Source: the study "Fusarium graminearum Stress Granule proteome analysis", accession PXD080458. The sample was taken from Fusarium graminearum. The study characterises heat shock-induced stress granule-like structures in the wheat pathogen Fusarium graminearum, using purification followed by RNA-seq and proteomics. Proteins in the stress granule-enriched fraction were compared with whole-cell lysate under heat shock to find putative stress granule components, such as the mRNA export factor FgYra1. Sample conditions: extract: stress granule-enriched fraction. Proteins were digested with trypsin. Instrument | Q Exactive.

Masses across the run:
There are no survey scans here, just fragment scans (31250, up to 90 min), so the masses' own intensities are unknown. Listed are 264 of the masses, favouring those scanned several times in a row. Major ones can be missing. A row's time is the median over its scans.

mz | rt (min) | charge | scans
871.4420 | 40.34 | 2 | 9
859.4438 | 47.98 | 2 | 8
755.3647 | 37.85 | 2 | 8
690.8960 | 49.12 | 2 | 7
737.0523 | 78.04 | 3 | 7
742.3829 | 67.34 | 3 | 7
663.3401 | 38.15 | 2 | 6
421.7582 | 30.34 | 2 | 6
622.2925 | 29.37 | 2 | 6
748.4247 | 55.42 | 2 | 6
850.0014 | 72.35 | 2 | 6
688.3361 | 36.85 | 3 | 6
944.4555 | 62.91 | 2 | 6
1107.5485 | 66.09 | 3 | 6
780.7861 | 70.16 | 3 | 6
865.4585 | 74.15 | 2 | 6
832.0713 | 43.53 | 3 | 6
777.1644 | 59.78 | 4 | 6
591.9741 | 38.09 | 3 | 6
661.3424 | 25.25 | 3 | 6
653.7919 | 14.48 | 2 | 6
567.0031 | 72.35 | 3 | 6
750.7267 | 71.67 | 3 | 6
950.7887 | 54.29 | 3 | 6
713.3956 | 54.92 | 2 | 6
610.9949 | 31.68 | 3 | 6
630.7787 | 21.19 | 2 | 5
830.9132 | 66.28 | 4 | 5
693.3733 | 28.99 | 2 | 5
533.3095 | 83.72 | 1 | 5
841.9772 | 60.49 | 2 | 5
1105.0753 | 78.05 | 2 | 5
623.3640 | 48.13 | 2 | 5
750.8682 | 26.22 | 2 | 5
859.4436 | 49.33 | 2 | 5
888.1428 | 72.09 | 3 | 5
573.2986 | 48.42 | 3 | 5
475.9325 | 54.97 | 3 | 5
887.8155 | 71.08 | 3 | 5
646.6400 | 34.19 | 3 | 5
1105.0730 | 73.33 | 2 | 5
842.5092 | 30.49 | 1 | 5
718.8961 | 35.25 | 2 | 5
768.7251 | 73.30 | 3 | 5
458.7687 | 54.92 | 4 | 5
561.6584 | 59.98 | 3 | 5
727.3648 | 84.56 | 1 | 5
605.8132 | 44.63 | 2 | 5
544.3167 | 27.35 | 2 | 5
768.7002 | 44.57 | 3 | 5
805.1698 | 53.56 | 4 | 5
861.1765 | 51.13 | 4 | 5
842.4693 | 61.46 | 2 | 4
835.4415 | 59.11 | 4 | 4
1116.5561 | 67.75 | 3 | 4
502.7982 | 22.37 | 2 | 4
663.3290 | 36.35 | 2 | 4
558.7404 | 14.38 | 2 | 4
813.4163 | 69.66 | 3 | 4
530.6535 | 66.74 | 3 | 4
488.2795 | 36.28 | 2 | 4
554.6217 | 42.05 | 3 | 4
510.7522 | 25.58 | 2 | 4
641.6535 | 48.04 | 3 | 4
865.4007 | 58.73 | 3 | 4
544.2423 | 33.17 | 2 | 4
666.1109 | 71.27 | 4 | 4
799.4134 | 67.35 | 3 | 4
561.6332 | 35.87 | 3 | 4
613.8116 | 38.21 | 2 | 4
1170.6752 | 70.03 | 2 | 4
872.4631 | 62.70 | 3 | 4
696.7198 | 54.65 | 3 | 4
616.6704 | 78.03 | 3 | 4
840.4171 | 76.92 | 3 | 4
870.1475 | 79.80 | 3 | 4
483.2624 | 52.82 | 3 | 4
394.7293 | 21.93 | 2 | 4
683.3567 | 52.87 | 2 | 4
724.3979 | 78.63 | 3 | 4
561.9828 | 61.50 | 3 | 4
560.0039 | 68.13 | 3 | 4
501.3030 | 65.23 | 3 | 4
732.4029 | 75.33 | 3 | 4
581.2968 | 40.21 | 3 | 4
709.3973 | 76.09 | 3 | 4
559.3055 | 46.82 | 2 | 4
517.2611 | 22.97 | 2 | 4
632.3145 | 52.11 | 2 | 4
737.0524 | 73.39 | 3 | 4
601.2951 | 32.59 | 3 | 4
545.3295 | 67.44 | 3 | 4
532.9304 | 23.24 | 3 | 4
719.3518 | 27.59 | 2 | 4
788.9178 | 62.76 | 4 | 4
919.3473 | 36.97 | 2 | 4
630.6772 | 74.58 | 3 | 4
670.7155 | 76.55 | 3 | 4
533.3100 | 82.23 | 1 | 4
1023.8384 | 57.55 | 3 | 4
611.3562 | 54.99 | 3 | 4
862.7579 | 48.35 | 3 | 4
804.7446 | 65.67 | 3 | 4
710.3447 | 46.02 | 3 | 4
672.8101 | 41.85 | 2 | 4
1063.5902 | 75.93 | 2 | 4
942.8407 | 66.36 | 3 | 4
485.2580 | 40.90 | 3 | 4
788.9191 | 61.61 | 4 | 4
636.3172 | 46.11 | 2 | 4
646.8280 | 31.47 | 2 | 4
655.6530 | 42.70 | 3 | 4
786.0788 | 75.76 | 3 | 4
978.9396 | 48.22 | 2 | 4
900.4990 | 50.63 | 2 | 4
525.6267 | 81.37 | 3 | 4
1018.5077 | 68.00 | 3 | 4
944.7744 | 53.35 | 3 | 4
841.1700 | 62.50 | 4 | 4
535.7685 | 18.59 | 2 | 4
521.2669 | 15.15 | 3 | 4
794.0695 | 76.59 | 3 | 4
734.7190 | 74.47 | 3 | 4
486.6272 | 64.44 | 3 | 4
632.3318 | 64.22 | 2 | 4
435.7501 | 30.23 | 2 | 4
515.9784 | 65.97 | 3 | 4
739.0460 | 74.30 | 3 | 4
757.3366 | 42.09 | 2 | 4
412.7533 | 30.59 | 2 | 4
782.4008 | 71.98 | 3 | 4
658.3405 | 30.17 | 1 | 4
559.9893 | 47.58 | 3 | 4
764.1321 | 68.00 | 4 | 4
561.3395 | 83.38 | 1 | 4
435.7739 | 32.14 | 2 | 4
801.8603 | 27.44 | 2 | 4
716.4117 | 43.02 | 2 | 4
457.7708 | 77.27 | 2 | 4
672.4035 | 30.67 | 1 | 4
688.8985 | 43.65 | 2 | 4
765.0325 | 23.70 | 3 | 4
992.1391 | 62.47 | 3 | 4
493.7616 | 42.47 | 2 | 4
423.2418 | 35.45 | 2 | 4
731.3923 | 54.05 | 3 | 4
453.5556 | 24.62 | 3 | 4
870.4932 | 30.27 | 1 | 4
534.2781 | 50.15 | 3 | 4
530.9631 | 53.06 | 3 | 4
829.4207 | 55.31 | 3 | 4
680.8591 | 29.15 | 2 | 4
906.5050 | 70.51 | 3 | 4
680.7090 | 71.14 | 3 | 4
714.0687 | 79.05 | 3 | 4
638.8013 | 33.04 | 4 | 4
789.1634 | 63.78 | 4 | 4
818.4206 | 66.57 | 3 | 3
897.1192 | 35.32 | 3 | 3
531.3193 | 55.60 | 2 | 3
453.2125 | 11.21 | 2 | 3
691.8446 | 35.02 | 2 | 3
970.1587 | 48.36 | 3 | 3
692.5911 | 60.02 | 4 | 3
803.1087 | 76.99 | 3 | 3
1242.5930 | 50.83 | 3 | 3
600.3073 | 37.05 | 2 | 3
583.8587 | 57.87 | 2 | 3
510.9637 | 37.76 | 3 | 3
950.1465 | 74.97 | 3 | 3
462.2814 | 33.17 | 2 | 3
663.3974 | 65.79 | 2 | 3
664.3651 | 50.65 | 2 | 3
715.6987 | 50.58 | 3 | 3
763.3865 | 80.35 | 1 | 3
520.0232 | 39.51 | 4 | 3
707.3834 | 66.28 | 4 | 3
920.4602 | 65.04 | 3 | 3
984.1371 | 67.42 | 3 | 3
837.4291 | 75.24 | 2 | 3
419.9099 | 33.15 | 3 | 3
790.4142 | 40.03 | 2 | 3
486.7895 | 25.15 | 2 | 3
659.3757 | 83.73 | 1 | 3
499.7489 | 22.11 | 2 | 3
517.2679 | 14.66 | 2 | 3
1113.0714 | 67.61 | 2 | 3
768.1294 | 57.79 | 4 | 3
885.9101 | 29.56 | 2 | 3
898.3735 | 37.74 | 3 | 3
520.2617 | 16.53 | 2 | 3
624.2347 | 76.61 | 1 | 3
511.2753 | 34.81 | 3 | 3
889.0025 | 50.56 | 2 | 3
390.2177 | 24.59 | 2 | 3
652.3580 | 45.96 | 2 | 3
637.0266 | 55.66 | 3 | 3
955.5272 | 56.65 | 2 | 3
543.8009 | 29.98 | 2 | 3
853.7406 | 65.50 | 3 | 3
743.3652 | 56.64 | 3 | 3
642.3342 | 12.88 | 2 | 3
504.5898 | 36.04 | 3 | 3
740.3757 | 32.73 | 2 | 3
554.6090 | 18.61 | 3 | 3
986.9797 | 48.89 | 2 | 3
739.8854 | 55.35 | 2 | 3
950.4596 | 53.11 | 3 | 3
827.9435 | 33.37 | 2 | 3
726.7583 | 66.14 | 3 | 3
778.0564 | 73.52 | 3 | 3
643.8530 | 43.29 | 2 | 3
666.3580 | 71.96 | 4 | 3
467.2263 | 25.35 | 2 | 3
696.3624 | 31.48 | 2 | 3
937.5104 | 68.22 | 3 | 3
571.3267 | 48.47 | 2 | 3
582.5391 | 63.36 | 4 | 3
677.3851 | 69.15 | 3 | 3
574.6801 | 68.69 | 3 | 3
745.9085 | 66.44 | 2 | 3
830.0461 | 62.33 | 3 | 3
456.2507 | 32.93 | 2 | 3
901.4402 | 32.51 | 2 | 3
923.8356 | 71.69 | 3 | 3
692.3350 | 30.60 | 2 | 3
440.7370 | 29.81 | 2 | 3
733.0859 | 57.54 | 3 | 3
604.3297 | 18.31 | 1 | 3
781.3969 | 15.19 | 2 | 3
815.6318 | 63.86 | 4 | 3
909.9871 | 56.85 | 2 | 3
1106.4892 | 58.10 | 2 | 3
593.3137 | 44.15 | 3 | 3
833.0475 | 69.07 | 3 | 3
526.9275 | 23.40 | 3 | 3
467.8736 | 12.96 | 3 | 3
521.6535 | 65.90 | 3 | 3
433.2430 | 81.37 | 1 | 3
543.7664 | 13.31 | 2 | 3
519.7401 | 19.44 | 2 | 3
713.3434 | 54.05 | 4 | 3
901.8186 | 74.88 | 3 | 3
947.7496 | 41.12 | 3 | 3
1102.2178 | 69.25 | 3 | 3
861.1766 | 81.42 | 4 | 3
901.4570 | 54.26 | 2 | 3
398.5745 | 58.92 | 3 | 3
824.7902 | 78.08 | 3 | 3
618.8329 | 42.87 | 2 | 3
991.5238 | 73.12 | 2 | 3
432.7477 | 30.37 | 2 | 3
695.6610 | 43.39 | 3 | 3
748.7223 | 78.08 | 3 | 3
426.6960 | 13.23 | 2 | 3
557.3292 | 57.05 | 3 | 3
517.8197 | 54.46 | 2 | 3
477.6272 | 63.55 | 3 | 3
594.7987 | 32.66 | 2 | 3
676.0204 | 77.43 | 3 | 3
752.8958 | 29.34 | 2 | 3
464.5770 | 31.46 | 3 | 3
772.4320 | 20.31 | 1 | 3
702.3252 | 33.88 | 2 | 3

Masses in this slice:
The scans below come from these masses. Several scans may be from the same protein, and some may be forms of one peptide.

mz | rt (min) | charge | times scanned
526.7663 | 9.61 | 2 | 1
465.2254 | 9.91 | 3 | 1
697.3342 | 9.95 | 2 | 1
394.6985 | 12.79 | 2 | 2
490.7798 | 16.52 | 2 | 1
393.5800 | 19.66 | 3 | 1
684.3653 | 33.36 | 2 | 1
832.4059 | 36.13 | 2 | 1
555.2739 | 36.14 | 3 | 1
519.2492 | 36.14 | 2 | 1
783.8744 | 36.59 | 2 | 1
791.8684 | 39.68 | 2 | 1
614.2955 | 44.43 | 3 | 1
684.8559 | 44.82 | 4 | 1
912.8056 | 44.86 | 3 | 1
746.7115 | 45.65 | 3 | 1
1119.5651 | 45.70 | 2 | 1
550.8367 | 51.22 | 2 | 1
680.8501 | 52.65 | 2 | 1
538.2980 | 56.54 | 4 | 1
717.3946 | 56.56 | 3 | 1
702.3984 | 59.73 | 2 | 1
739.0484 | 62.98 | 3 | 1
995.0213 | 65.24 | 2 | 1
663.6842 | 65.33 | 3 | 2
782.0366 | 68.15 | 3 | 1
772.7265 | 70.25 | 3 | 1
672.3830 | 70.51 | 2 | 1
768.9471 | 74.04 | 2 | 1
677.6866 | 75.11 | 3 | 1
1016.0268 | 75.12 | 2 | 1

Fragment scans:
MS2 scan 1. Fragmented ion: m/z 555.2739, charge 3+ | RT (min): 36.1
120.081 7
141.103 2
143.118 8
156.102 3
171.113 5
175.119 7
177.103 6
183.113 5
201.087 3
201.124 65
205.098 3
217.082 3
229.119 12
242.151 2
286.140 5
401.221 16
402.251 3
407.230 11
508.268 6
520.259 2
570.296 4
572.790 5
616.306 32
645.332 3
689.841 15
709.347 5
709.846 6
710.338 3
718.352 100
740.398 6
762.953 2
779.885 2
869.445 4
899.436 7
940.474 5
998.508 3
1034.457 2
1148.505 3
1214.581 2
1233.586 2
Match: DLGFSEVDRNENIR (99%)
Fragment matches:
120.081 imm F
143.118 internal LG-CO
171.113 internal LG
175.119 y1+
177.103 internal GF-CO
201.124 a2+
205.098 internal GF
217.082 internal SE
229.119 b2+
286.140 b3+
401.221 y6++
402.251 y3+
508.268 y8++
572.790 y9++
616.306 y10++
645.332 y5+
689.841 y11++
709.347 y12-H2O++
709.846 y12-H2O++ isotope
718.352 y12++
899.436 y7-NH3+
998.508 y8-NH3+
1214.581 y10-NH3+

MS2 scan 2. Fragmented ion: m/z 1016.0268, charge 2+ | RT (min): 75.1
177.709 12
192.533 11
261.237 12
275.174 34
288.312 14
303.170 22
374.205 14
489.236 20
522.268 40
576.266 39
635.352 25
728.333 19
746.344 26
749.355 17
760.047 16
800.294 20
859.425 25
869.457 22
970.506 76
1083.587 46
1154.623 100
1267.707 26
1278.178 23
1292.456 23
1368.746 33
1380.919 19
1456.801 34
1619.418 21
Match: [+42.0106]-LFADSSTIAITSFISPYR (90%)
Fragment matches:
275.174 a2+
303.170 b2+
374.205 b3+
489.236 b4+
522.268 y4+
576.266 b5+
635.352 y5+
746.344 b7-H2O+
859.425 b8-H2O+
869.457 y7+
970.506 y8+
1083.587 y9+
1154.623 y10+
1267.707 y11+
1368.746 y12+

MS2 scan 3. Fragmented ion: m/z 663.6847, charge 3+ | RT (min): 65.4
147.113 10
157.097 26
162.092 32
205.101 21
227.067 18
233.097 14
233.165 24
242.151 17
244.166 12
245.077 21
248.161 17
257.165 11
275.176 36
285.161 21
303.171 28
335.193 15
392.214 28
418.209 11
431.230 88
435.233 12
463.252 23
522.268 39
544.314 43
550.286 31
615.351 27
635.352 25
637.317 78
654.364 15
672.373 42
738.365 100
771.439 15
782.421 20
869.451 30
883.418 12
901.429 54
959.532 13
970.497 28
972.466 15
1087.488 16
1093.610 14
Relative to scan 2, the neutral mass is about 42.01 Da lighter. The peaks in common include that scan's y4+, y5+, y7+ and y8+.
Match: LFADSSTIAITSFISPYR (90%)
Fragment matches:
233.165 a2+
418.209 y3-NH3+
435.233 y3+
522.268 y4+
635.352 y5+
782.421 y6+
869.451 y7+
970.497 y8+

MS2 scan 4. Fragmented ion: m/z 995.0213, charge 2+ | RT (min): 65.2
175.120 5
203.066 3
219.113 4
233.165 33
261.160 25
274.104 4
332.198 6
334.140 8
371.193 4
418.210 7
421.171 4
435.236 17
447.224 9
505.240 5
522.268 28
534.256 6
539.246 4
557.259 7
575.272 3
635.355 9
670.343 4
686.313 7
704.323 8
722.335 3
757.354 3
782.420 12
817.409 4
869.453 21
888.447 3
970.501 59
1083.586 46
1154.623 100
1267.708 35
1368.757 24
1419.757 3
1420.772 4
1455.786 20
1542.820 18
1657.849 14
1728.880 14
Same neutral mass as scan 3, at another charge and at about the same time. Shared peaks include scan 3's y3+, y4+, y5+, y6+, y7+ and y8+.
Match: LFADSSTIAITSFISPYR (99%)
Fragment matches:
175.120 y1+
203.066 internal DS
219.113 internal FA
233.165 a2+
261.160 b2+
274.104 internal ADS
332.198 b3+
334.140 internal FAD
418.210 y3-NH3+
421.171 internal FADS
435.236 y3+
447.224 b4+
505.240 y4-NH3+
522.268 y4+
534.256 b5+
635.355 y5+
704.323 b7-H2O+
722.335 b7+
782.420 y6+
817.409 b8-H2O+
869.453 y7+
888.447 b9-H2O+
970.501 y8+
1083.586 y9+
1154.623 y10+
1267.708 y11+
1368.757 y12+
1455.786 y13+
1542.820 y14+
1657.849 y15+
1728.880 y16+

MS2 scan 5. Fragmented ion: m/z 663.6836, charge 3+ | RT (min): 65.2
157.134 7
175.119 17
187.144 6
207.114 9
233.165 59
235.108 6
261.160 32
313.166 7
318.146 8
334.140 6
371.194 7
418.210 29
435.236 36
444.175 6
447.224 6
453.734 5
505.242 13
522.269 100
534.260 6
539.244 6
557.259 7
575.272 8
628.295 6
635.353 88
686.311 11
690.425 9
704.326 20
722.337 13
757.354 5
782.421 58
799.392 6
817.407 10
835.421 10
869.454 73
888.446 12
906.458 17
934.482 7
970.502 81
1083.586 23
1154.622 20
The same neutral mass as scan 4, at another charge and at about the same time. The peaks in common include that scan's y3+, y4+, y5+, y6+, y7+, y8+, y9+ and y10+.
Match: LFADSSTIAITSFISPYR (99%)
Fragment matches:
175.119 y1+
207.114 internal SF-CO
233.165 a2+
235.108 internal SF
261.160 b2+
334.140 internal FAD
418.210 y3-NH3+
435.236 y3+
447.224 b4+
505.242 y4-NH3+
522.269 y4+
534.260 b5+
635.353 y5+
704.326 b7-H2O+
722.337 b7+
782.421 y6+
817.407 b8-H2O+
835.421 b8+
869.454 y7+
888.446 b9-H2O+
906.458 b9+
970.502 y8+
1083.586 y9+
1154.622 y10+

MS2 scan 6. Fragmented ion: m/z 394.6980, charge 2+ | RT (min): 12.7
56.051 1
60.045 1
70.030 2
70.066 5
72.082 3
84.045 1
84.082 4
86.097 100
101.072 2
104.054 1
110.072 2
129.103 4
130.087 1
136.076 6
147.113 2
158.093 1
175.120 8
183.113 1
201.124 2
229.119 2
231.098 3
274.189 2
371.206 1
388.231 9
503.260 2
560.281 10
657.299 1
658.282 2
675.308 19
Match: LDGDNVR (99%)
Fragment matches:
72.082 imm V
86.097 imm L/I
158.093 y1-NH3+
175.120 y1+
201.124 a2+
229.119 b2+
274.189 y2+
371.206 y3-NH3+
388.231 y3+
503.260 y4+
560.281 y5+
657.299 y6-H2O+
658.282 y6-NH3+
675.308 y6+

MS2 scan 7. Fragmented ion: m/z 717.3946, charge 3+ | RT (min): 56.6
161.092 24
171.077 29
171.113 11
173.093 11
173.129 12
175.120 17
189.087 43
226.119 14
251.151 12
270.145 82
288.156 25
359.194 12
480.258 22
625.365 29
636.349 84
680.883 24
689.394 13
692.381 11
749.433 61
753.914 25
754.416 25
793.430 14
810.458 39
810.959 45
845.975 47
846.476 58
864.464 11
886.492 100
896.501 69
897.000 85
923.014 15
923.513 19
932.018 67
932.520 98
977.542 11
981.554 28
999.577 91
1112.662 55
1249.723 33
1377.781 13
Match: STVATALEQHLLHLGVAAYR (99%)
Fragment matches:
161.092 a2+
171.077 b2-H2O+
171.113 internal VA
173.093 internal AT
175.120 y1+
189.087 b2+
251.151 internal HL
270.145 b3-H2O+
288.156 b3+
359.194 b4+
480.258 y4+
625.365 y11++
636.349 y6+
680.883 y12-NH3++
689.394 y12++
692.381 b13-H2O++
749.433 y7+
753.914 y13++
754.416 y13++ isotope
810.458 y14++
810.959 y14++ isotope
845.975 y15++
846.476 y15++ isotope
886.492 y8+
896.501 y16++
897.000 y16++ isotope
923.014 y17-H2O++
923.513 y17-NH3++
932.018 y17++
932.520 y17++ isotope
981.554 y18++
999.577 y9+
1112.662 y10+
1249.723 y11+
1377.781 y12+

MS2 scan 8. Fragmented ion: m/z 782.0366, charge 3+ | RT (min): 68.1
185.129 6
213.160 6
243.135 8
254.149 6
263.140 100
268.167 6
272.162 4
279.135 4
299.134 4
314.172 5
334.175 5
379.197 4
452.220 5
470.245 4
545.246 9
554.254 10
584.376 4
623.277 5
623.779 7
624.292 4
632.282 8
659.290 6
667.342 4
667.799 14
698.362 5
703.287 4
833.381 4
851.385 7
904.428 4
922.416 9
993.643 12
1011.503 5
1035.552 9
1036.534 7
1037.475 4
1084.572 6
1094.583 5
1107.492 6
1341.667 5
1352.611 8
Match: unassigned

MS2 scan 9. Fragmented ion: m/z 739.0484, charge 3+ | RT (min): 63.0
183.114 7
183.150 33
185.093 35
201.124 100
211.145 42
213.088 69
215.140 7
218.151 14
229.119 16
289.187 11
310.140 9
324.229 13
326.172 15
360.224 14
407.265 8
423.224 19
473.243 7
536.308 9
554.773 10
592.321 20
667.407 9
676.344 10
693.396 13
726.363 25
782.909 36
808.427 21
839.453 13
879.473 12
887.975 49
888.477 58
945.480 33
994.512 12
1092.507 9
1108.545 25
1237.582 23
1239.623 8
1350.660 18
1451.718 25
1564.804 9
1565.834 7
Match: DLPDPLLTLEYHDSFVAAAK (99%)
Fragment matches:
183.150 internal LP-CO
185.093 internal PD-CO
201.124 a2+
211.145 internal LP
213.088 internal PD
215.140 internal LT
218.151 y2+
229.119 b2+
289.187 y3+
310.140 internal PDP
324.229 internal PLL
326.172 b3+
360.224 y4+
423.224 internal LPDP
473.243 y9++
536.308 internal PDPLL
554.773 y10++
667.407 internal PLLTLE
693.396 y7+
726.363 y13++
782.909 y14++
808.427 y8+
839.453 y15++
879.473 y16-NH3++
887.975 y16++
888.477 y16++ isotope
945.480 y9+
1108.545 y10+
1237.582 y11+
1350.660 y12+
1451.718 y13+
1564.804 y14+

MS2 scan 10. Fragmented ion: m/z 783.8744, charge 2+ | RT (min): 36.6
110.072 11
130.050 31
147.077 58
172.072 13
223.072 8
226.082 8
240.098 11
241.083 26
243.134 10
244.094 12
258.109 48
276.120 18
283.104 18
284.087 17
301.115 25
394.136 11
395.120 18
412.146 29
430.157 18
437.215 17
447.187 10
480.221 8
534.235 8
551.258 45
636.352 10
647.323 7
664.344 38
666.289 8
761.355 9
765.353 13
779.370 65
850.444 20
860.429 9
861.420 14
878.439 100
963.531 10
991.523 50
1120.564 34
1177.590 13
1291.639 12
Match: none found

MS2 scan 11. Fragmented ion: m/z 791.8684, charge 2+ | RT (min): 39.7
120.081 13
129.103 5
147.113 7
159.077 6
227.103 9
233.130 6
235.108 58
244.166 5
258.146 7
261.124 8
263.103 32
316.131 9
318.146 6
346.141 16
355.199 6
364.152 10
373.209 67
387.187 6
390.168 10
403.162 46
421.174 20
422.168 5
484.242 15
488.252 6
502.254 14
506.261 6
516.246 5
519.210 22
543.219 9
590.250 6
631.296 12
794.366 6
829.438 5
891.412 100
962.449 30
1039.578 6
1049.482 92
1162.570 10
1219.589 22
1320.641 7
Match: DFTGISAPYEEPEK (99%)
Fragment matches:
120.081 imm F
129.103 y1-H2O+
147.113 y1+
159.077 internal TG
227.103 internal EP
233.130 internal PY-CO
235.108 a2+
258.146 y2-H2O+
261.124 internal PY
263.103 b2+
346.141 b3-H2O+
355.199 y3-H2O+
364.152 b3+
373.209 y3+
390.168 internal PYE
403.162 b4-H2O+
421.174 b4+
484.242 y4-H2O+
502.254 y4+
516.246 b5-H2O+
519.210 internal PYEE
631.296 y5+
794.366 y6+
891.412 y7+
962.449 y8+
1049.482 y9+
1162.570 y10+
1219.589 y11+
1320.641 y12+

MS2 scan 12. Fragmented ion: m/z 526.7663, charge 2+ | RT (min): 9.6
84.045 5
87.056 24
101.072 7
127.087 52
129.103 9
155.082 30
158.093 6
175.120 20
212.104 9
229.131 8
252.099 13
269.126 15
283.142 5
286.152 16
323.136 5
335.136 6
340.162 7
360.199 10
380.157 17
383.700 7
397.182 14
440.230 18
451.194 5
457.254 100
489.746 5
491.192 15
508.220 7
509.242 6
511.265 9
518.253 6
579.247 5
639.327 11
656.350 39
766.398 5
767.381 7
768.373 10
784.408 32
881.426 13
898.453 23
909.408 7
Match: GPNQQAPGQR (99%)
Fragment matches:
84.045 imm Q-NH3
87.056 imm N
101.072 imm Q
127.087 a2+
155.082 b2+
158.093 y1-NH3+
175.120 y1+
212.104 internal PN
252.099 b3-NH3+
269.126 b3+
283.142 internal PGQ
286.152 y2-NH3+
340.162 internal PNQ
360.199 y3+
380.157 b4-NH3+
397.182 b4+
440.230 y4-NH3+
457.254 y4+
489.746 y9-NH3++
508.220 b5-NH3+
511.265 y5-NH3+
518.253 prec-NH3++
639.327 y6-NH3+
656.350 y6+
767.381 y7-NH3+
784.408 y7+
881.426 y8-NH3+
898.453 y8+

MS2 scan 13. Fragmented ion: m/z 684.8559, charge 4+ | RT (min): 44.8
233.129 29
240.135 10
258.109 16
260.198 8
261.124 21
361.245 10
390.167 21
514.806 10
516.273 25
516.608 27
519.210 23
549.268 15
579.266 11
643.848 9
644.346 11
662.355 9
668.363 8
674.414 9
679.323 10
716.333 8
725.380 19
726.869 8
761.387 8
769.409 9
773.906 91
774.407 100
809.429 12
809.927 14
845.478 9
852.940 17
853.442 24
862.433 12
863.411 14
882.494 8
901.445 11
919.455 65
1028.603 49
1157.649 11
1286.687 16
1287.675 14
Match: AGEIKDFTGISAPYEEPEKAEITIK (99%)
Fragment matches:
233.129 internal PY-CO
258.109 b3+
260.198 y2+
261.124 internal PY
361.245 y3+
390.167 internal PYE
514.806 y9++
516.273 y13+++
516.608 y13+++ isotope
519.210 internal PYEE
643.848 y11++
644.346 y11++ isotope
668.363 internal PEKAEI
674.414 y6+
725.380 y12++
761.387 b7+
773.906 y13++
774.407 y13++ isotope
809.429 y14++
809.927 y14++ isotope
852.940 y15++
853.442 y15++ isotope
862.433 b8+
901.445 b9-H2O+
919.455 b9+
1028.603 y9+
1157.649 y10+
1286.687 y11+

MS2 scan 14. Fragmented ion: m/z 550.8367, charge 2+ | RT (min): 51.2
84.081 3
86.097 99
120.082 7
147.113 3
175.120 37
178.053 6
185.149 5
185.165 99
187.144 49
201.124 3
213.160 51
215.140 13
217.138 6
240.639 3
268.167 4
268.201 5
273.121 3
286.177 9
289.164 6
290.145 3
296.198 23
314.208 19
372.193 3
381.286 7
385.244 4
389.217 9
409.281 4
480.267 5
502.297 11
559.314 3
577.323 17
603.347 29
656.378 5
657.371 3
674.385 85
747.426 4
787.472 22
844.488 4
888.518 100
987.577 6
Match: LVTIATLVDR (99%)
Fragment matches:
86.097 imm L/I
175.120 y1+
185.165 a2+
187.144 internal TI-CO
201.124 internal VT
213.160 b2+
215.140 internal TI
268.167 internal TIA-H2O
273.121 y2-NH3+
286.177 internal TIA
290.145 y2+
296.198 b3-H2O+
314.208 b3+
372.193 y3-NH3+
385.244 internal VTIA
389.217 y3+
409.281 b4-H2O+
502.297 y4+
603.347 y5+
656.378 y6-H2O+
674.385 y6+
787.472 y7+
888.518 y8+
987.577 y9+

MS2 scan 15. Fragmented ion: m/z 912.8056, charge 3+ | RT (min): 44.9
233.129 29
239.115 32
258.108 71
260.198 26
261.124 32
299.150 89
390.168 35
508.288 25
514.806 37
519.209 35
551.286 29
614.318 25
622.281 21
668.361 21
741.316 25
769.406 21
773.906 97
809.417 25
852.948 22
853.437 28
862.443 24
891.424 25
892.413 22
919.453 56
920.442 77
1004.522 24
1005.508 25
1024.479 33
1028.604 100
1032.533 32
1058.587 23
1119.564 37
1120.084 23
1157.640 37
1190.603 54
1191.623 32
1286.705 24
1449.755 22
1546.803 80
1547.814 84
The same neutral mass as scan 13, in a different charge state and at about the same time. Shared peaks include scan 13's y2+, y9+, y9++, y10+, y11+, y13++, y14++ and y15++.
Match: AGEIKDFTGISAPYEEPEKAEITIK (99%)
Fragment matches:
233.129 internal PY-CO
258.108 b3+
260.198 y2+
261.124 internal PY
299.150 b6-NH3++
390.168 internal PYE
514.806 y9++
519.209 internal PYEE
551.286 b11-H2O++
614.318 b6+
668.361 internal PEKAEI
773.906 y13++
809.417 y14++
852.948 y15++
862.443 b8+
919.453 b9+
1028.604 y9+
1032.533 b10+
1119.564 b11+
1157.640 y10+
1190.603 b12+
1286.705 y11+
1449.755 y12+
1546.803 y13+
1547.814 y13+ isotope

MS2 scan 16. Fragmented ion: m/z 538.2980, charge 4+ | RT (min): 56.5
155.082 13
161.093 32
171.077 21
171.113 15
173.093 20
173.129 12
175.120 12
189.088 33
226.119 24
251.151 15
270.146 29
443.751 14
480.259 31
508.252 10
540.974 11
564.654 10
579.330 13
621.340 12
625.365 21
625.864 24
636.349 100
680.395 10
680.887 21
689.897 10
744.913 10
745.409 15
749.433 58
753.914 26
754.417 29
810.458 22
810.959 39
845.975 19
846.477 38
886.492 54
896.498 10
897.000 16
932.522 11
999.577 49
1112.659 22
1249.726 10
Same neutral mass as scan 7, in a different charge state and at about the same time. Shared peaks include scan 7's y9+, y10+, y11+, y11++, y13++, y14++, y15++ and y16++.
Match: STVATALEQHLLHLGVAAYR (99%)
Fragment matches:
155.082 internal AT-H2O
161.093 a2+
171.077 b2-H2O+
171.113 internal VA
173.093 internal AT
175.120 y1+
189.088 b2+
251.151 internal HL
270.146 b3-H2O+
443.751 y8++
480.259 y4+
508.252 internal LEQH
579.330 y5+
625.365 y11++
625.864 y11++ isotope
636.349 y6+
680.887 y12-NH3++
744.913 y13-H2O++
745.409 y13-NH3++
749.433 y7+
753.914 y13++
754.417 y13++ isotope
810.458 y14++
810.959 y14++ isotope
845.975 y15++
886.492 y8+
896.498 y16++
897.000 y16++ isotope
999.577 y9+
1112.659 y10+
1249.726 y11+

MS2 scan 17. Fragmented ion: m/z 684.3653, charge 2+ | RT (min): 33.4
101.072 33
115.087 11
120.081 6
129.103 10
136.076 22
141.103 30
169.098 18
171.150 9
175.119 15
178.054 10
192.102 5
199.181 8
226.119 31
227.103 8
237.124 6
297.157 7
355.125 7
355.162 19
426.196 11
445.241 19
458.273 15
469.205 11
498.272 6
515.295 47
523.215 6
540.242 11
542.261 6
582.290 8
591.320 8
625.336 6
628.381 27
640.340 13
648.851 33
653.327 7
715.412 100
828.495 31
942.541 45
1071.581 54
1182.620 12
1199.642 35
Match: APQENISLGPSVR (99%)
Fragment matches:
101.072 imm Q
141.103 a2+
169.098 b2+
175.119 y1+
226.119 internal PQ
297.157 b3+
355.162 internal PQE
426.196 b4+
458.273 y4+
469.205 internal PQEN
498.272 y5-NH3+
515.295 y5+
523.215 b5-NH3+
540.242 b5+
582.290 internal PQENI
591.320 y11-H2O++
625.336 a6+
628.381 y6+
640.340 y12-NH3++
648.851 y12++
653.327 b6+
715.412 y7+
828.495 y8+
942.541 y9+
1071.581 y10+
1182.620 y11-NH3+
1199.642 y11+

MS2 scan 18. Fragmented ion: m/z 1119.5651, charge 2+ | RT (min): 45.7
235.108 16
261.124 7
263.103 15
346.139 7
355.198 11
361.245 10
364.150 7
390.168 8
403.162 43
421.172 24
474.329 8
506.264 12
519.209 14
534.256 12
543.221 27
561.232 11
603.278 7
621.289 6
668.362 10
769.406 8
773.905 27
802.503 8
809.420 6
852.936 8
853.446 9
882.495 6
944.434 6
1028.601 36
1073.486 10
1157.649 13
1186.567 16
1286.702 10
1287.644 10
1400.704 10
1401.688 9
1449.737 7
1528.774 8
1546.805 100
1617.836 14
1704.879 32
Relative to scan 13, the neutral mass is about 498.28 Da lighter. The peaks in common include scan 13's y3+, y9+, y10+, y13++, y14++ and y15++. Moved by the same mass: that scan's b7+ to 263.103 (b2+ here), b8+ to 364.150 (b3+ here), b9+ to 421.172 (b4+ here).
Match: DFTGISAPYEEPEKAEITIK (99%)
Fragment matches:
235.108 a2+
261.124 internal PY
263.103 b2+
346.139 b3-H2O+
355.198 internal PEK
361.245 y3+
364.150 b3+
390.168 internal PYE
403.162 b4-H2O+
421.172 b4+
474.329 y4+
506.264 a5+
519.209 internal PYEE
534.256 b5+
603.278 b6-H2O+
621.289 b6+
668.362 internal PEKAEI
773.905 y13++
802.503 y7+
809.420 y14++
852.936 y15++
1028.601 y9+
1157.649 y10+
1449.737 y12+
1528.774 y13-H2O+
1546.805 y13+
1617.836 y14+
1704.879 y15+

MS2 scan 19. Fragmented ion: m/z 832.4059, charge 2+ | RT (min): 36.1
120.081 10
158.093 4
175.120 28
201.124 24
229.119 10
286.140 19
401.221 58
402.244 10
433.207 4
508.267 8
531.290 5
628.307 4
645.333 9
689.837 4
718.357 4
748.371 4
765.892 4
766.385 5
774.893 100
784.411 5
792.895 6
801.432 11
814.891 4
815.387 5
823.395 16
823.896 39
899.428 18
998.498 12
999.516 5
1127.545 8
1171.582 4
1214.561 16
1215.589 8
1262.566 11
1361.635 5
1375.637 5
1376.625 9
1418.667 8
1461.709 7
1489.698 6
The same neutral mass as scan 1, in a different charge state and at about the same time. Shared peaks include scan 1's b2+, b3+, y1+, y3+, y5+, y8++, y11++ and y12++.
Match: DLGFSEVDRNENIR (99%)
Fragment matches:
120.081 imm F
158.093 y1-NH3+
175.120 y1+
201.124 a2+
229.119 b2+
286.140 b3+
402.244 y3+
433.207 b4+
508.267 y8++
531.290 y4+
628.307 y5-NH3+
645.333 y5+
689.837 y11++
718.357 y12++
765.892 y13-H2O++
766.385 y13-NH3++
774.893 y13++
784.411 y6-NH3+
801.432 y6+
823.395 prec-H2O++
823.896 prec-NH3++
899.428 y7-NH3+
998.498 y8-NH3+
1127.545 y9-NH3+
1214.561 y10-NH3+
1262.566 b11+
1361.635 y11-NH3+
1376.625 b12+
1418.667 y12-NH3+
1489.698 b13+

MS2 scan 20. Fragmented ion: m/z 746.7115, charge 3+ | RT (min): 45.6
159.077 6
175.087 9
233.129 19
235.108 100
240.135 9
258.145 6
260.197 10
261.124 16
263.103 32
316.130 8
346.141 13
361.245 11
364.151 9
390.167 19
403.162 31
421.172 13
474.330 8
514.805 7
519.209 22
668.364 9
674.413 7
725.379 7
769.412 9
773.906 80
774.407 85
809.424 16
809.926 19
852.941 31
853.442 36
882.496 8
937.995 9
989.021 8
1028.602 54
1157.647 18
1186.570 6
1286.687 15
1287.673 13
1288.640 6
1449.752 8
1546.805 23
The same neutral mass as scan 18, at another charge and at about the same time. Shared peaks include that scan's y4+, y9+, y10+, y12+, y13+, y13++, y14++ and y15++.
Match: DFTGISAPYEEPEKAEITIK (99%)
Fragment matches:
159.077 internal TG
233.129 internal PY-CO
235.108 a2+
240.135 internal EK-H2O
258.145 internal EK
260.197 y2+
261.124 internal PY
263.103 b2+
346.141 b3-H2O+
361.245 y3+
364.151 b3+
390.167 internal PYE
403.162 b4-H2O+
421.172 b4+
474.330 y4+
514.805 y9++
519.209 internal PYEE
668.364 internal PEKAEI
674.413 y6+
725.379 y12++
773.906 y13++
774.407 y13++ isotope
809.424 y14++
809.926 y14++ isotope
852.941 y15++
853.442 y15++ isotope
937.995 y17++
1028.602 y9+
1157.647 y10+
1286.687 y11+
1449.752 y12+
1546.805 y13+

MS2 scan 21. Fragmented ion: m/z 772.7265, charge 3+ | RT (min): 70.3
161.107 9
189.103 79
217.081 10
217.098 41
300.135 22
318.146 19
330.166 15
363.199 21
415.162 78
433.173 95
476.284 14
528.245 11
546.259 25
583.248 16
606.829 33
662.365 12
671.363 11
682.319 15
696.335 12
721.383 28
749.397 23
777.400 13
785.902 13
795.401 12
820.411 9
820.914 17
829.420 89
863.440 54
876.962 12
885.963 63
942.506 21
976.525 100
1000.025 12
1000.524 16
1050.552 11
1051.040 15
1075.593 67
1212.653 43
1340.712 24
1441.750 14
Match: unknown

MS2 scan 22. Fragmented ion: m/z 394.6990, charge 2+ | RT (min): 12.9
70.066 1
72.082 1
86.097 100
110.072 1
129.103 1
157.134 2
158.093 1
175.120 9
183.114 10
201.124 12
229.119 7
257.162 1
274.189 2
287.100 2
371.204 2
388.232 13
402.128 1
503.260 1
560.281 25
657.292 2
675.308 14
The same precursor as scan 6 and at about the same time. Recurring here: that scan's b2+, y1+, y2+, y3+, y4+, y5+ and y6+.
Match: LDGDNVR (99%)
Fragment matches:
72.082 imm V
86.097 imm L/I
158.093 y1-NH3+
175.120 y1+
201.124 a2+
229.119 b2+
257.162 y2-NH3+
274.189 y2+
287.100 internal GDN
371.204 y3-NH3+
388.232 y3+
402.128 internal DGDN
503.260 y4+
560.281 y5+
657.292 y6-H2O+
675.308 y6+

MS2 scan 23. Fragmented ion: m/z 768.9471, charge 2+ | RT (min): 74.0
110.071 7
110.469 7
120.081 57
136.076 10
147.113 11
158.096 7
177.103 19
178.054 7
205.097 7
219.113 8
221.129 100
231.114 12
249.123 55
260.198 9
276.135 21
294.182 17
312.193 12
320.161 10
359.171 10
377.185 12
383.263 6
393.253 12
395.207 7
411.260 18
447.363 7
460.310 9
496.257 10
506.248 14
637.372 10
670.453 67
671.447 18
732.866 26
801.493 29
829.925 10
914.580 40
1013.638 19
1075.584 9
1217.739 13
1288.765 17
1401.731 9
Match: TFAGFVLMPLTVIK (99%)
Fragment matches:
120.081 imm F
147.113 y1+
177.103 internal GF-CO
205.097 internal GF
219.113 internal FA
221.129 a2+
231.114 b2-H2O+
249.123 b2+
260.198 y2+
276.135 internal FAG
294.182 internal PLT-H2O
312.193 internal PLT
320.161 b3+
359.171 b4-H2O+
377.185 b4+
411.260 internal PLTV
460.310 y4+
506.248 b5-H2O+
670.453 y6+
801.493 y7+
914.580 y8+
1013.638 y9+
1217.739 y11+
1288.765 y12+

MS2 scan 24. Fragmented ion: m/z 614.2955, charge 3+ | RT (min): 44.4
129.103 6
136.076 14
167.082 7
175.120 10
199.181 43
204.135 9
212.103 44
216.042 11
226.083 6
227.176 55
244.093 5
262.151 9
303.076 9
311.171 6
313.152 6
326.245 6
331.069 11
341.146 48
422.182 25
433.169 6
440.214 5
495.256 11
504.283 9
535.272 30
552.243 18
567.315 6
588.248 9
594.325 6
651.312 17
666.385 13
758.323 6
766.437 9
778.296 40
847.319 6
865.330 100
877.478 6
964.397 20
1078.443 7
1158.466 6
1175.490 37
Match: none found

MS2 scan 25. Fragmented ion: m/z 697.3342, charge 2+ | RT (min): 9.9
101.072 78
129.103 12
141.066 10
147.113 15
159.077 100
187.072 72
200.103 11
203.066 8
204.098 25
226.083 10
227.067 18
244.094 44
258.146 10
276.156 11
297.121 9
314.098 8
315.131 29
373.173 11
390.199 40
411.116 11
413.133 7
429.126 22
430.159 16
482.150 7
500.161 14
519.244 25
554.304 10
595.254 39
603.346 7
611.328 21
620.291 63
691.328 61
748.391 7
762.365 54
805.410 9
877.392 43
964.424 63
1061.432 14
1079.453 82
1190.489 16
Match: TGSSANAGHGPPGAGR (90%)
Fragment matches:
141.066 b2-H2O+
159.077 b2+
315.131 b4-H2O+
554.304 y6+
611.328 y7+
748.391 y8+
805.410 y9+
Probably mixed in: DAQDSDAATENEK (2+, m/z 697.29): y1+ 147.113, b2+ 187.072, y2+ 276.156, y3+ 390.199, b4+ 430.159, y4+ 519.244, y5+ 620.291, y6+ 691.328, y7+ 762.365, y8+ 877.392, y9+ 964.424, y10+ 1079.453

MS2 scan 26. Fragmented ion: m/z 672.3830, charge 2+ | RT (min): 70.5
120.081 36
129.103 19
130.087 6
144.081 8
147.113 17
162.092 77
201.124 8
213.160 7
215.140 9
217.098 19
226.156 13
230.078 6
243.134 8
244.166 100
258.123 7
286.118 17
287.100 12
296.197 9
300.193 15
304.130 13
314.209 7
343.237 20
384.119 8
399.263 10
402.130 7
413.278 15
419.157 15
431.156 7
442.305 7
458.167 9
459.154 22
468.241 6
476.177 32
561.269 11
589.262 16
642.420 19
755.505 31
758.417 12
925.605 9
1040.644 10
Match: SSEWVRARKPK (60%)
Fragment matches:
129.103 y1-H2O+
130.087 y1-NH3+
147.113 y1+
226.156 y2-H2O+
244.166 y2+
561.269 a5+
589.262 b5+
755.505 y6+
1040.644 y8+

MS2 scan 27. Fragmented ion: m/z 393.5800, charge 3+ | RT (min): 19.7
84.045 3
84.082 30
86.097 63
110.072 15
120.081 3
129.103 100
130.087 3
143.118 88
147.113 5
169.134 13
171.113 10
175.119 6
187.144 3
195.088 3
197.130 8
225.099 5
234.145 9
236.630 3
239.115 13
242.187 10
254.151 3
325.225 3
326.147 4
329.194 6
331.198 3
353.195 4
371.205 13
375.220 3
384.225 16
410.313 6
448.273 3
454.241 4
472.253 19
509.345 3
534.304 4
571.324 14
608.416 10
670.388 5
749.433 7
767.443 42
Match: GIIKPVVTHSK (99%)
Fragment matches:
84.082 imm K-NH3
86.097 imm L/I
110.072 imm H
129.103 y1-H2O+
130.087 y1-NH3+
143.118 a2+
147.113 y1+
169.134 internal PV-CO
171.113 b2+
197.130 internal PV
225.099 internal HS
234.145 y2+
236.630 y4++
239.115 internal TH
242.187 internal IK
325.225 internal KPV
326.147 internal THS
353.195 y3-H2O+
371.205 y3+
375.220 y7-H2O++
384.225 y7++
448.273 y8++
454.241 y4-H2O+
472.253 y4+
509.345 b5+
534.304 internal PVVTH
571.324 y5+
608.416 b6+
670.388 y6+
749.433 y7-H2O+
767.443 y7+

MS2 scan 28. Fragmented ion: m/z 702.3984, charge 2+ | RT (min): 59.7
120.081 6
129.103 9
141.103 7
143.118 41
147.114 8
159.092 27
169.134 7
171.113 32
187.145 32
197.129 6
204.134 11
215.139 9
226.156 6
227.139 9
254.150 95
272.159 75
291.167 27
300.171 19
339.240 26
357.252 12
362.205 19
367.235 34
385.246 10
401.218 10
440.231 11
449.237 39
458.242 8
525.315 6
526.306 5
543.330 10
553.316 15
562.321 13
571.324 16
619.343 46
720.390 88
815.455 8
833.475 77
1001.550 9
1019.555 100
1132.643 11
Match: GLTIWLTGLSASGK (99%)
Fragment matches:
129.103 y1-H2O+
143.118 a2+
147.114 y1+
159.092 imm W
171.113 b2+
187.145 internal LT-CO
197.129 internal LT-H2O
204.134 y2+
215.139 internal LT
254.150 b3-H2O+
272.159 b3+
291.167 y3+
300.171 internal IW
357.252 a4+
362.205 y4+
367.235 b4-H2O+
385.246 b4+
401.218 internal TIW
449.237 y5+
458.242 internal WLTG
543.330 a5+
553.316 b5-H2O+
562.321 y6+
571.324 b5+
619.343 y7+
720.390 y8+
833.475 y9+
1001.550 y10-H2O+
1019.555 y10+
1132.643 y11+

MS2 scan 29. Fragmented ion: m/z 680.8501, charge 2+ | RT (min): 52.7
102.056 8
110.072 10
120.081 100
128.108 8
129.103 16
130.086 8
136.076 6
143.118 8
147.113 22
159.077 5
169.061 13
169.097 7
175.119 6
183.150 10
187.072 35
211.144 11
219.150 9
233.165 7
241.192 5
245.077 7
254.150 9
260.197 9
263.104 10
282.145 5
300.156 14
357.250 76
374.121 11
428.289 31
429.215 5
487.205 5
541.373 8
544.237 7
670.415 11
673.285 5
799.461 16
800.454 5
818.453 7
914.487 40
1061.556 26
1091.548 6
Match: EGLFDEEIAPLK (99%)
Fragment matches:
102.056 a1+
120.081 imm F
129.103 y1-H2O+
130.086 y1-NH3+
147.113 y1+
159.077 a2+
169.061 b2-H2O+
169.097 internal AP
183.150 internal PL-CO
187.072 b2+
211.144 internal PL
245.077 internal DE
260.197 y2+
263.104 internal FD
282.145 b3-H2O+
300.156 b3+
357.250 y3+
374.121 internal DEE
428.289 y4+
429.215 b4-H2O+
487.205 internal DEEI
541.373 y5+
544.237 b5-H2O+
670.415 y6+
673.285 b6-H2O+
799.461 y7+
914.487 y8+
1061.556 y9+

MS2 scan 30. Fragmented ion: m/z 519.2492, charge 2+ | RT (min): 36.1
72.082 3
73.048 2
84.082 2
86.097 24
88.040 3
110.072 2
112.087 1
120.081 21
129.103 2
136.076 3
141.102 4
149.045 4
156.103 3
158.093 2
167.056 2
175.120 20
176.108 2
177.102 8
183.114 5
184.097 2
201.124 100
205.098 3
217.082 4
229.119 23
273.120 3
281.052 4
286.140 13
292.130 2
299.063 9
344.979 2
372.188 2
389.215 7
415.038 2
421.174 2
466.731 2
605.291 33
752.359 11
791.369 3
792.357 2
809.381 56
Relative to scan 19, this peptide measures about 626.31 Da lighter. Recurring here: that scan's b2+, b3+ and y1+.
Match: DLGFSEVDR (99%)
Fragment matches:
72.082 imm V
86.097 imm L/I
88.040 a1+
112.087 imm R-NH3
120.081 imm F
158.093 y1-NH3+
175.120 y1+
177.102 internal GF-CO
201.124 a2+
205.098 internal GF
217.082 internal SE
229.119 b2+
273.120 y2-NH3+
286.140 b3+
292.130 internal GFS
372.188 y3-NH3+
389.215 y3+
421.174 internal GFSE
605.291 y5+
752.359 y6+
791.369 y7-H2O+
792.357 y7-NH3+
809.381 y7+

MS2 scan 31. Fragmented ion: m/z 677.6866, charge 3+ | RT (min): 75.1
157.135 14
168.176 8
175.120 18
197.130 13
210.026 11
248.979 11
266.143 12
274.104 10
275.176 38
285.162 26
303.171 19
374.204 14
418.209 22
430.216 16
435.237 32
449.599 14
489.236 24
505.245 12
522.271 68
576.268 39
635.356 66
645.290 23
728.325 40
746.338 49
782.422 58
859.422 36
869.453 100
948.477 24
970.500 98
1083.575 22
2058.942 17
The same neutral mass as scan 2, in a different charge state and at about the same time. Recurring here: that scan's b3+, b4+, b5+, y4+, y5+, y7+, y8+ and y9+.
Match: [+42.0106]-LFADSSTIAITSFISPYR (90%)
Fragment matches:
175.120 y1+
274.104 internal ADS
275.176 a2+
285.162 b2-H2O+
303.171 b2+
374.204 b3+
418.209 y3-NH3+
435.237 y3+
489.236 b4+
505.245 y4-NH3+
522.271 y4+
576.268 b5+
635.356 y5+
645.290 b6-H2O+
746.338 b7-H2O+
782.422 y6+
859.422 b8-H2O+
869.453 y7+
948.477 b9+
970.500 y8+
1083.575 y9+

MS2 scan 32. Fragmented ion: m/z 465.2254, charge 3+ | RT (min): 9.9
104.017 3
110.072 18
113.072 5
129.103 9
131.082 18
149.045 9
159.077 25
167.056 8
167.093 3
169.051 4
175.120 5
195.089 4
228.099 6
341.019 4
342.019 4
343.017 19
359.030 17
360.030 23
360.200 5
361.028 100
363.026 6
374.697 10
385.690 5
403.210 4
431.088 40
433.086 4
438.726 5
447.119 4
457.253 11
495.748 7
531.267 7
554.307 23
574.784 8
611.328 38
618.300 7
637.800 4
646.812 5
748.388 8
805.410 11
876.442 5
The same neutral mass as scan 25, at another charge and at about the same time. Shared peaks include scan 25's b2+, y6+, y7+, y8+ and y9+.
Match: TGSSANAGHGPPGAGR (99%)
Fragment matches:
110.072 imm H
131.082 a2+
159.077 b2+
167.093 internal GH-CO
175.120 y1+
195.089 internal GH
228.099 b3-H2O+
360.200 y4+
374.697 y8++
403.210 y9++
438.726 y10++
457.253 y5+
495.748 y11++
531.267 y12++
554.307 y6+
574.784 y13++
611.328 y7+
618.300 y14++
637.800 y15-H2O++
646.812 y15++
748.388 y8+
805.410 y9+
876.442 y10+

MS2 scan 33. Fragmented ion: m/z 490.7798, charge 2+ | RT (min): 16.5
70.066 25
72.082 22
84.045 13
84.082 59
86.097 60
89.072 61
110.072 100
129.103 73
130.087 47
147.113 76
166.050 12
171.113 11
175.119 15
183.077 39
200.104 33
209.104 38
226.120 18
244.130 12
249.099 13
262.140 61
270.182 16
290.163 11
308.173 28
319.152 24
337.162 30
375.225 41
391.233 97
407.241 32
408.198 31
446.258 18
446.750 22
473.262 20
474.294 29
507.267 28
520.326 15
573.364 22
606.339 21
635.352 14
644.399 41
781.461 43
Match: AQHAVVLDK (99%)
Fragment matches:
72.082 imm V
84.045 imm Q-NH3
84.082 imm K-NH3
86.097 imm L/I
110.072 imm H
129.103 y1-H2O+
130.087 y1-NH3+
147.113 y1+
171.113 internal AV
183.077 b2-NH3+
200.104 b2+
209.104 internal HA
244.130 y2-H2O+
262.140 y2+
270.182 internal AVV
308.173 internal HAV
319.152 b3-H2O+
337.162 b3+
375.225 y3+
391.233 y7++
407.241 internal HAVV
408.198 b4+
446.258 y8-H2O++
446.750 y8-NH3++
474.294 y4+
507.267 b5+
573.364 y5+
606.339 b6+
644.399 y6+
781.461 y7+

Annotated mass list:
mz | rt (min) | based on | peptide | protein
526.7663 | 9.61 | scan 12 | GPNQQAPGQR | Rho-GAP domain-containing protein (A0A2H3G4T0)
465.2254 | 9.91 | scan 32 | TGSSANAGHGPPGAGR | Rho-GAP domain-containing protein (A0A2H3G4T0)
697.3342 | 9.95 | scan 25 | TGSSANAGHGPPGAGR | Rho-GAP domain-containing protein (A0A2H3G4T0)
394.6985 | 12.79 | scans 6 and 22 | LDGDNVR | Adenylyl-sulfate kinase (I1RCL0)
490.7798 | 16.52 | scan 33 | AQHAVVLDK | 40S ribosomal protein S25 (A0A2H3FH46)
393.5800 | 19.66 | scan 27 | GIIKPVVTHSK | 40S ribosomal protein S25 (A0A2H3FH46)
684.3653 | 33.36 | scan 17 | APQENISLGPSVR | Uncharacterized protein (A0A2H3H0F7)
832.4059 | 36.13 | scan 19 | DLGFSEVDRNENIR | Adenylyl-sulfate kinase (I1RCL0)
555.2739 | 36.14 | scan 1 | DLGFSEVDRNENIR | Adenylyl-sulfate kinase (I1RCL0)
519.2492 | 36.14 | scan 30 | DLGFSEVDR | Adenylyl-sulfate kinase (I1RCL0)
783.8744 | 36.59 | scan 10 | no label | -
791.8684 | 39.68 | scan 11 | DFTGISAPYEEPEK | Adenylyl-sulfate kinase (I1RCL0)
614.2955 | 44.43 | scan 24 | no label | -
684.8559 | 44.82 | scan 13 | AGEIKDFTGISAPYEEPEKAEITIK | Adenylyl-sulfate kinase (I1RCL0)
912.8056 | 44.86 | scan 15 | AGEIKDFTGISAPYEEPEKAEITIK | Adenylyl-sulfate kinase (I1RCL0)
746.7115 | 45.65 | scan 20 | DFTGISAPYEEPEKAEITIK | Adenylyl-sulfate kinase (I1RCL0)
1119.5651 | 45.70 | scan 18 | DFTGISAPYEEPEKAEITIK | Adenylyl-sulfate kinase (I1RCL0)
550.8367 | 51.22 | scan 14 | LVTIATLVDR | 40S ribosomal protein S25 (A0A2H3FH46)
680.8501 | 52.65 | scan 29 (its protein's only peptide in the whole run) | EGLFDEEIAPLK | acetyl-CoA C-acyltransferase (A0A2H3FYH4) (rests on one peptide)
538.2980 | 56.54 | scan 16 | STVATALEQHLLHLGVAAYR | Adenylyl-sulfate kinase (I1RCL0)
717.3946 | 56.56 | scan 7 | STVATALEQHLLHLGVAAYR | Adenylyl-sulfate kinase (I1RCL0)
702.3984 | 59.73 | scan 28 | GLTIWLTGLSASGK | Adenylyl-sulfate kinase (I1RCL0)
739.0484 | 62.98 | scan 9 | DLPDPLLTLEYHDSFVAAAK | Rho-GAP domain-containing protein (A0A2H3G4T0)
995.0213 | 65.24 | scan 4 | LFADSSTIAITSFISPYR | Adenylyl-sulfate kinase (I1RCL0)
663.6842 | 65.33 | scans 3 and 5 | LFADSSTIAITSFISPYR | Adenylyl-sulfate kinase (I1RCL0)
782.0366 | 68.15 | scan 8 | no label | -
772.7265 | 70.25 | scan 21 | no label | -
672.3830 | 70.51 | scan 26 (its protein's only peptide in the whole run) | SSEWVRARKPK (uncertain) | Cytochrome P450 monooxygenase (A0A9N8RQE0), if the peptide is right (rests on one peptide)
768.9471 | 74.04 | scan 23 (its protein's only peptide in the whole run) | TFAGFVLMPLTVIK | Mitochondrial glycine transporter (A0A4E9ENW0) (rests on one peptide)
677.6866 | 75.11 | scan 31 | [+42.0106]-LFADSSTIAITSFISPYR | Adenylyl-sulfate kinase (I1RCL0)
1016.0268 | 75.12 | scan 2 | [+42.0106]-LFADSSTIAITSFISPYR | Adenylyl-sulfate kinase (I1RCL0)

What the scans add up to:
- Scans 1, 2, 3, 4, 5, 6, 7, 11, 13, 15, 16, 18, 19, 20, 22, 28, 30 and 31: 9 peptides of Adenylyl-sulfate kinase (FGRAMPH1_01T03283, I1RCL0, Gibberella zeae). These scans cover residues 24-64, 70-83, 91-108 and 157-181 of its 207 residues.
- Scans 9, 12, 25 and 32: 3 peptides of Rho-GAP domain-containing protein (FUG_LOCUS323986, A0A2H3G4T0, Gibberella zeae). These scans cover residues 487-496, 537-552 and 664-683 of its 774 residues.
- Scans 14, 27 and 33: 3 peptides of 40S ribosomal protein S25 (FUG_LOCUS355982, A0A2H3FH46, Gibberella zeae). These scans cover residues 21-29, 44-53 and 72-82 of its 94 residues.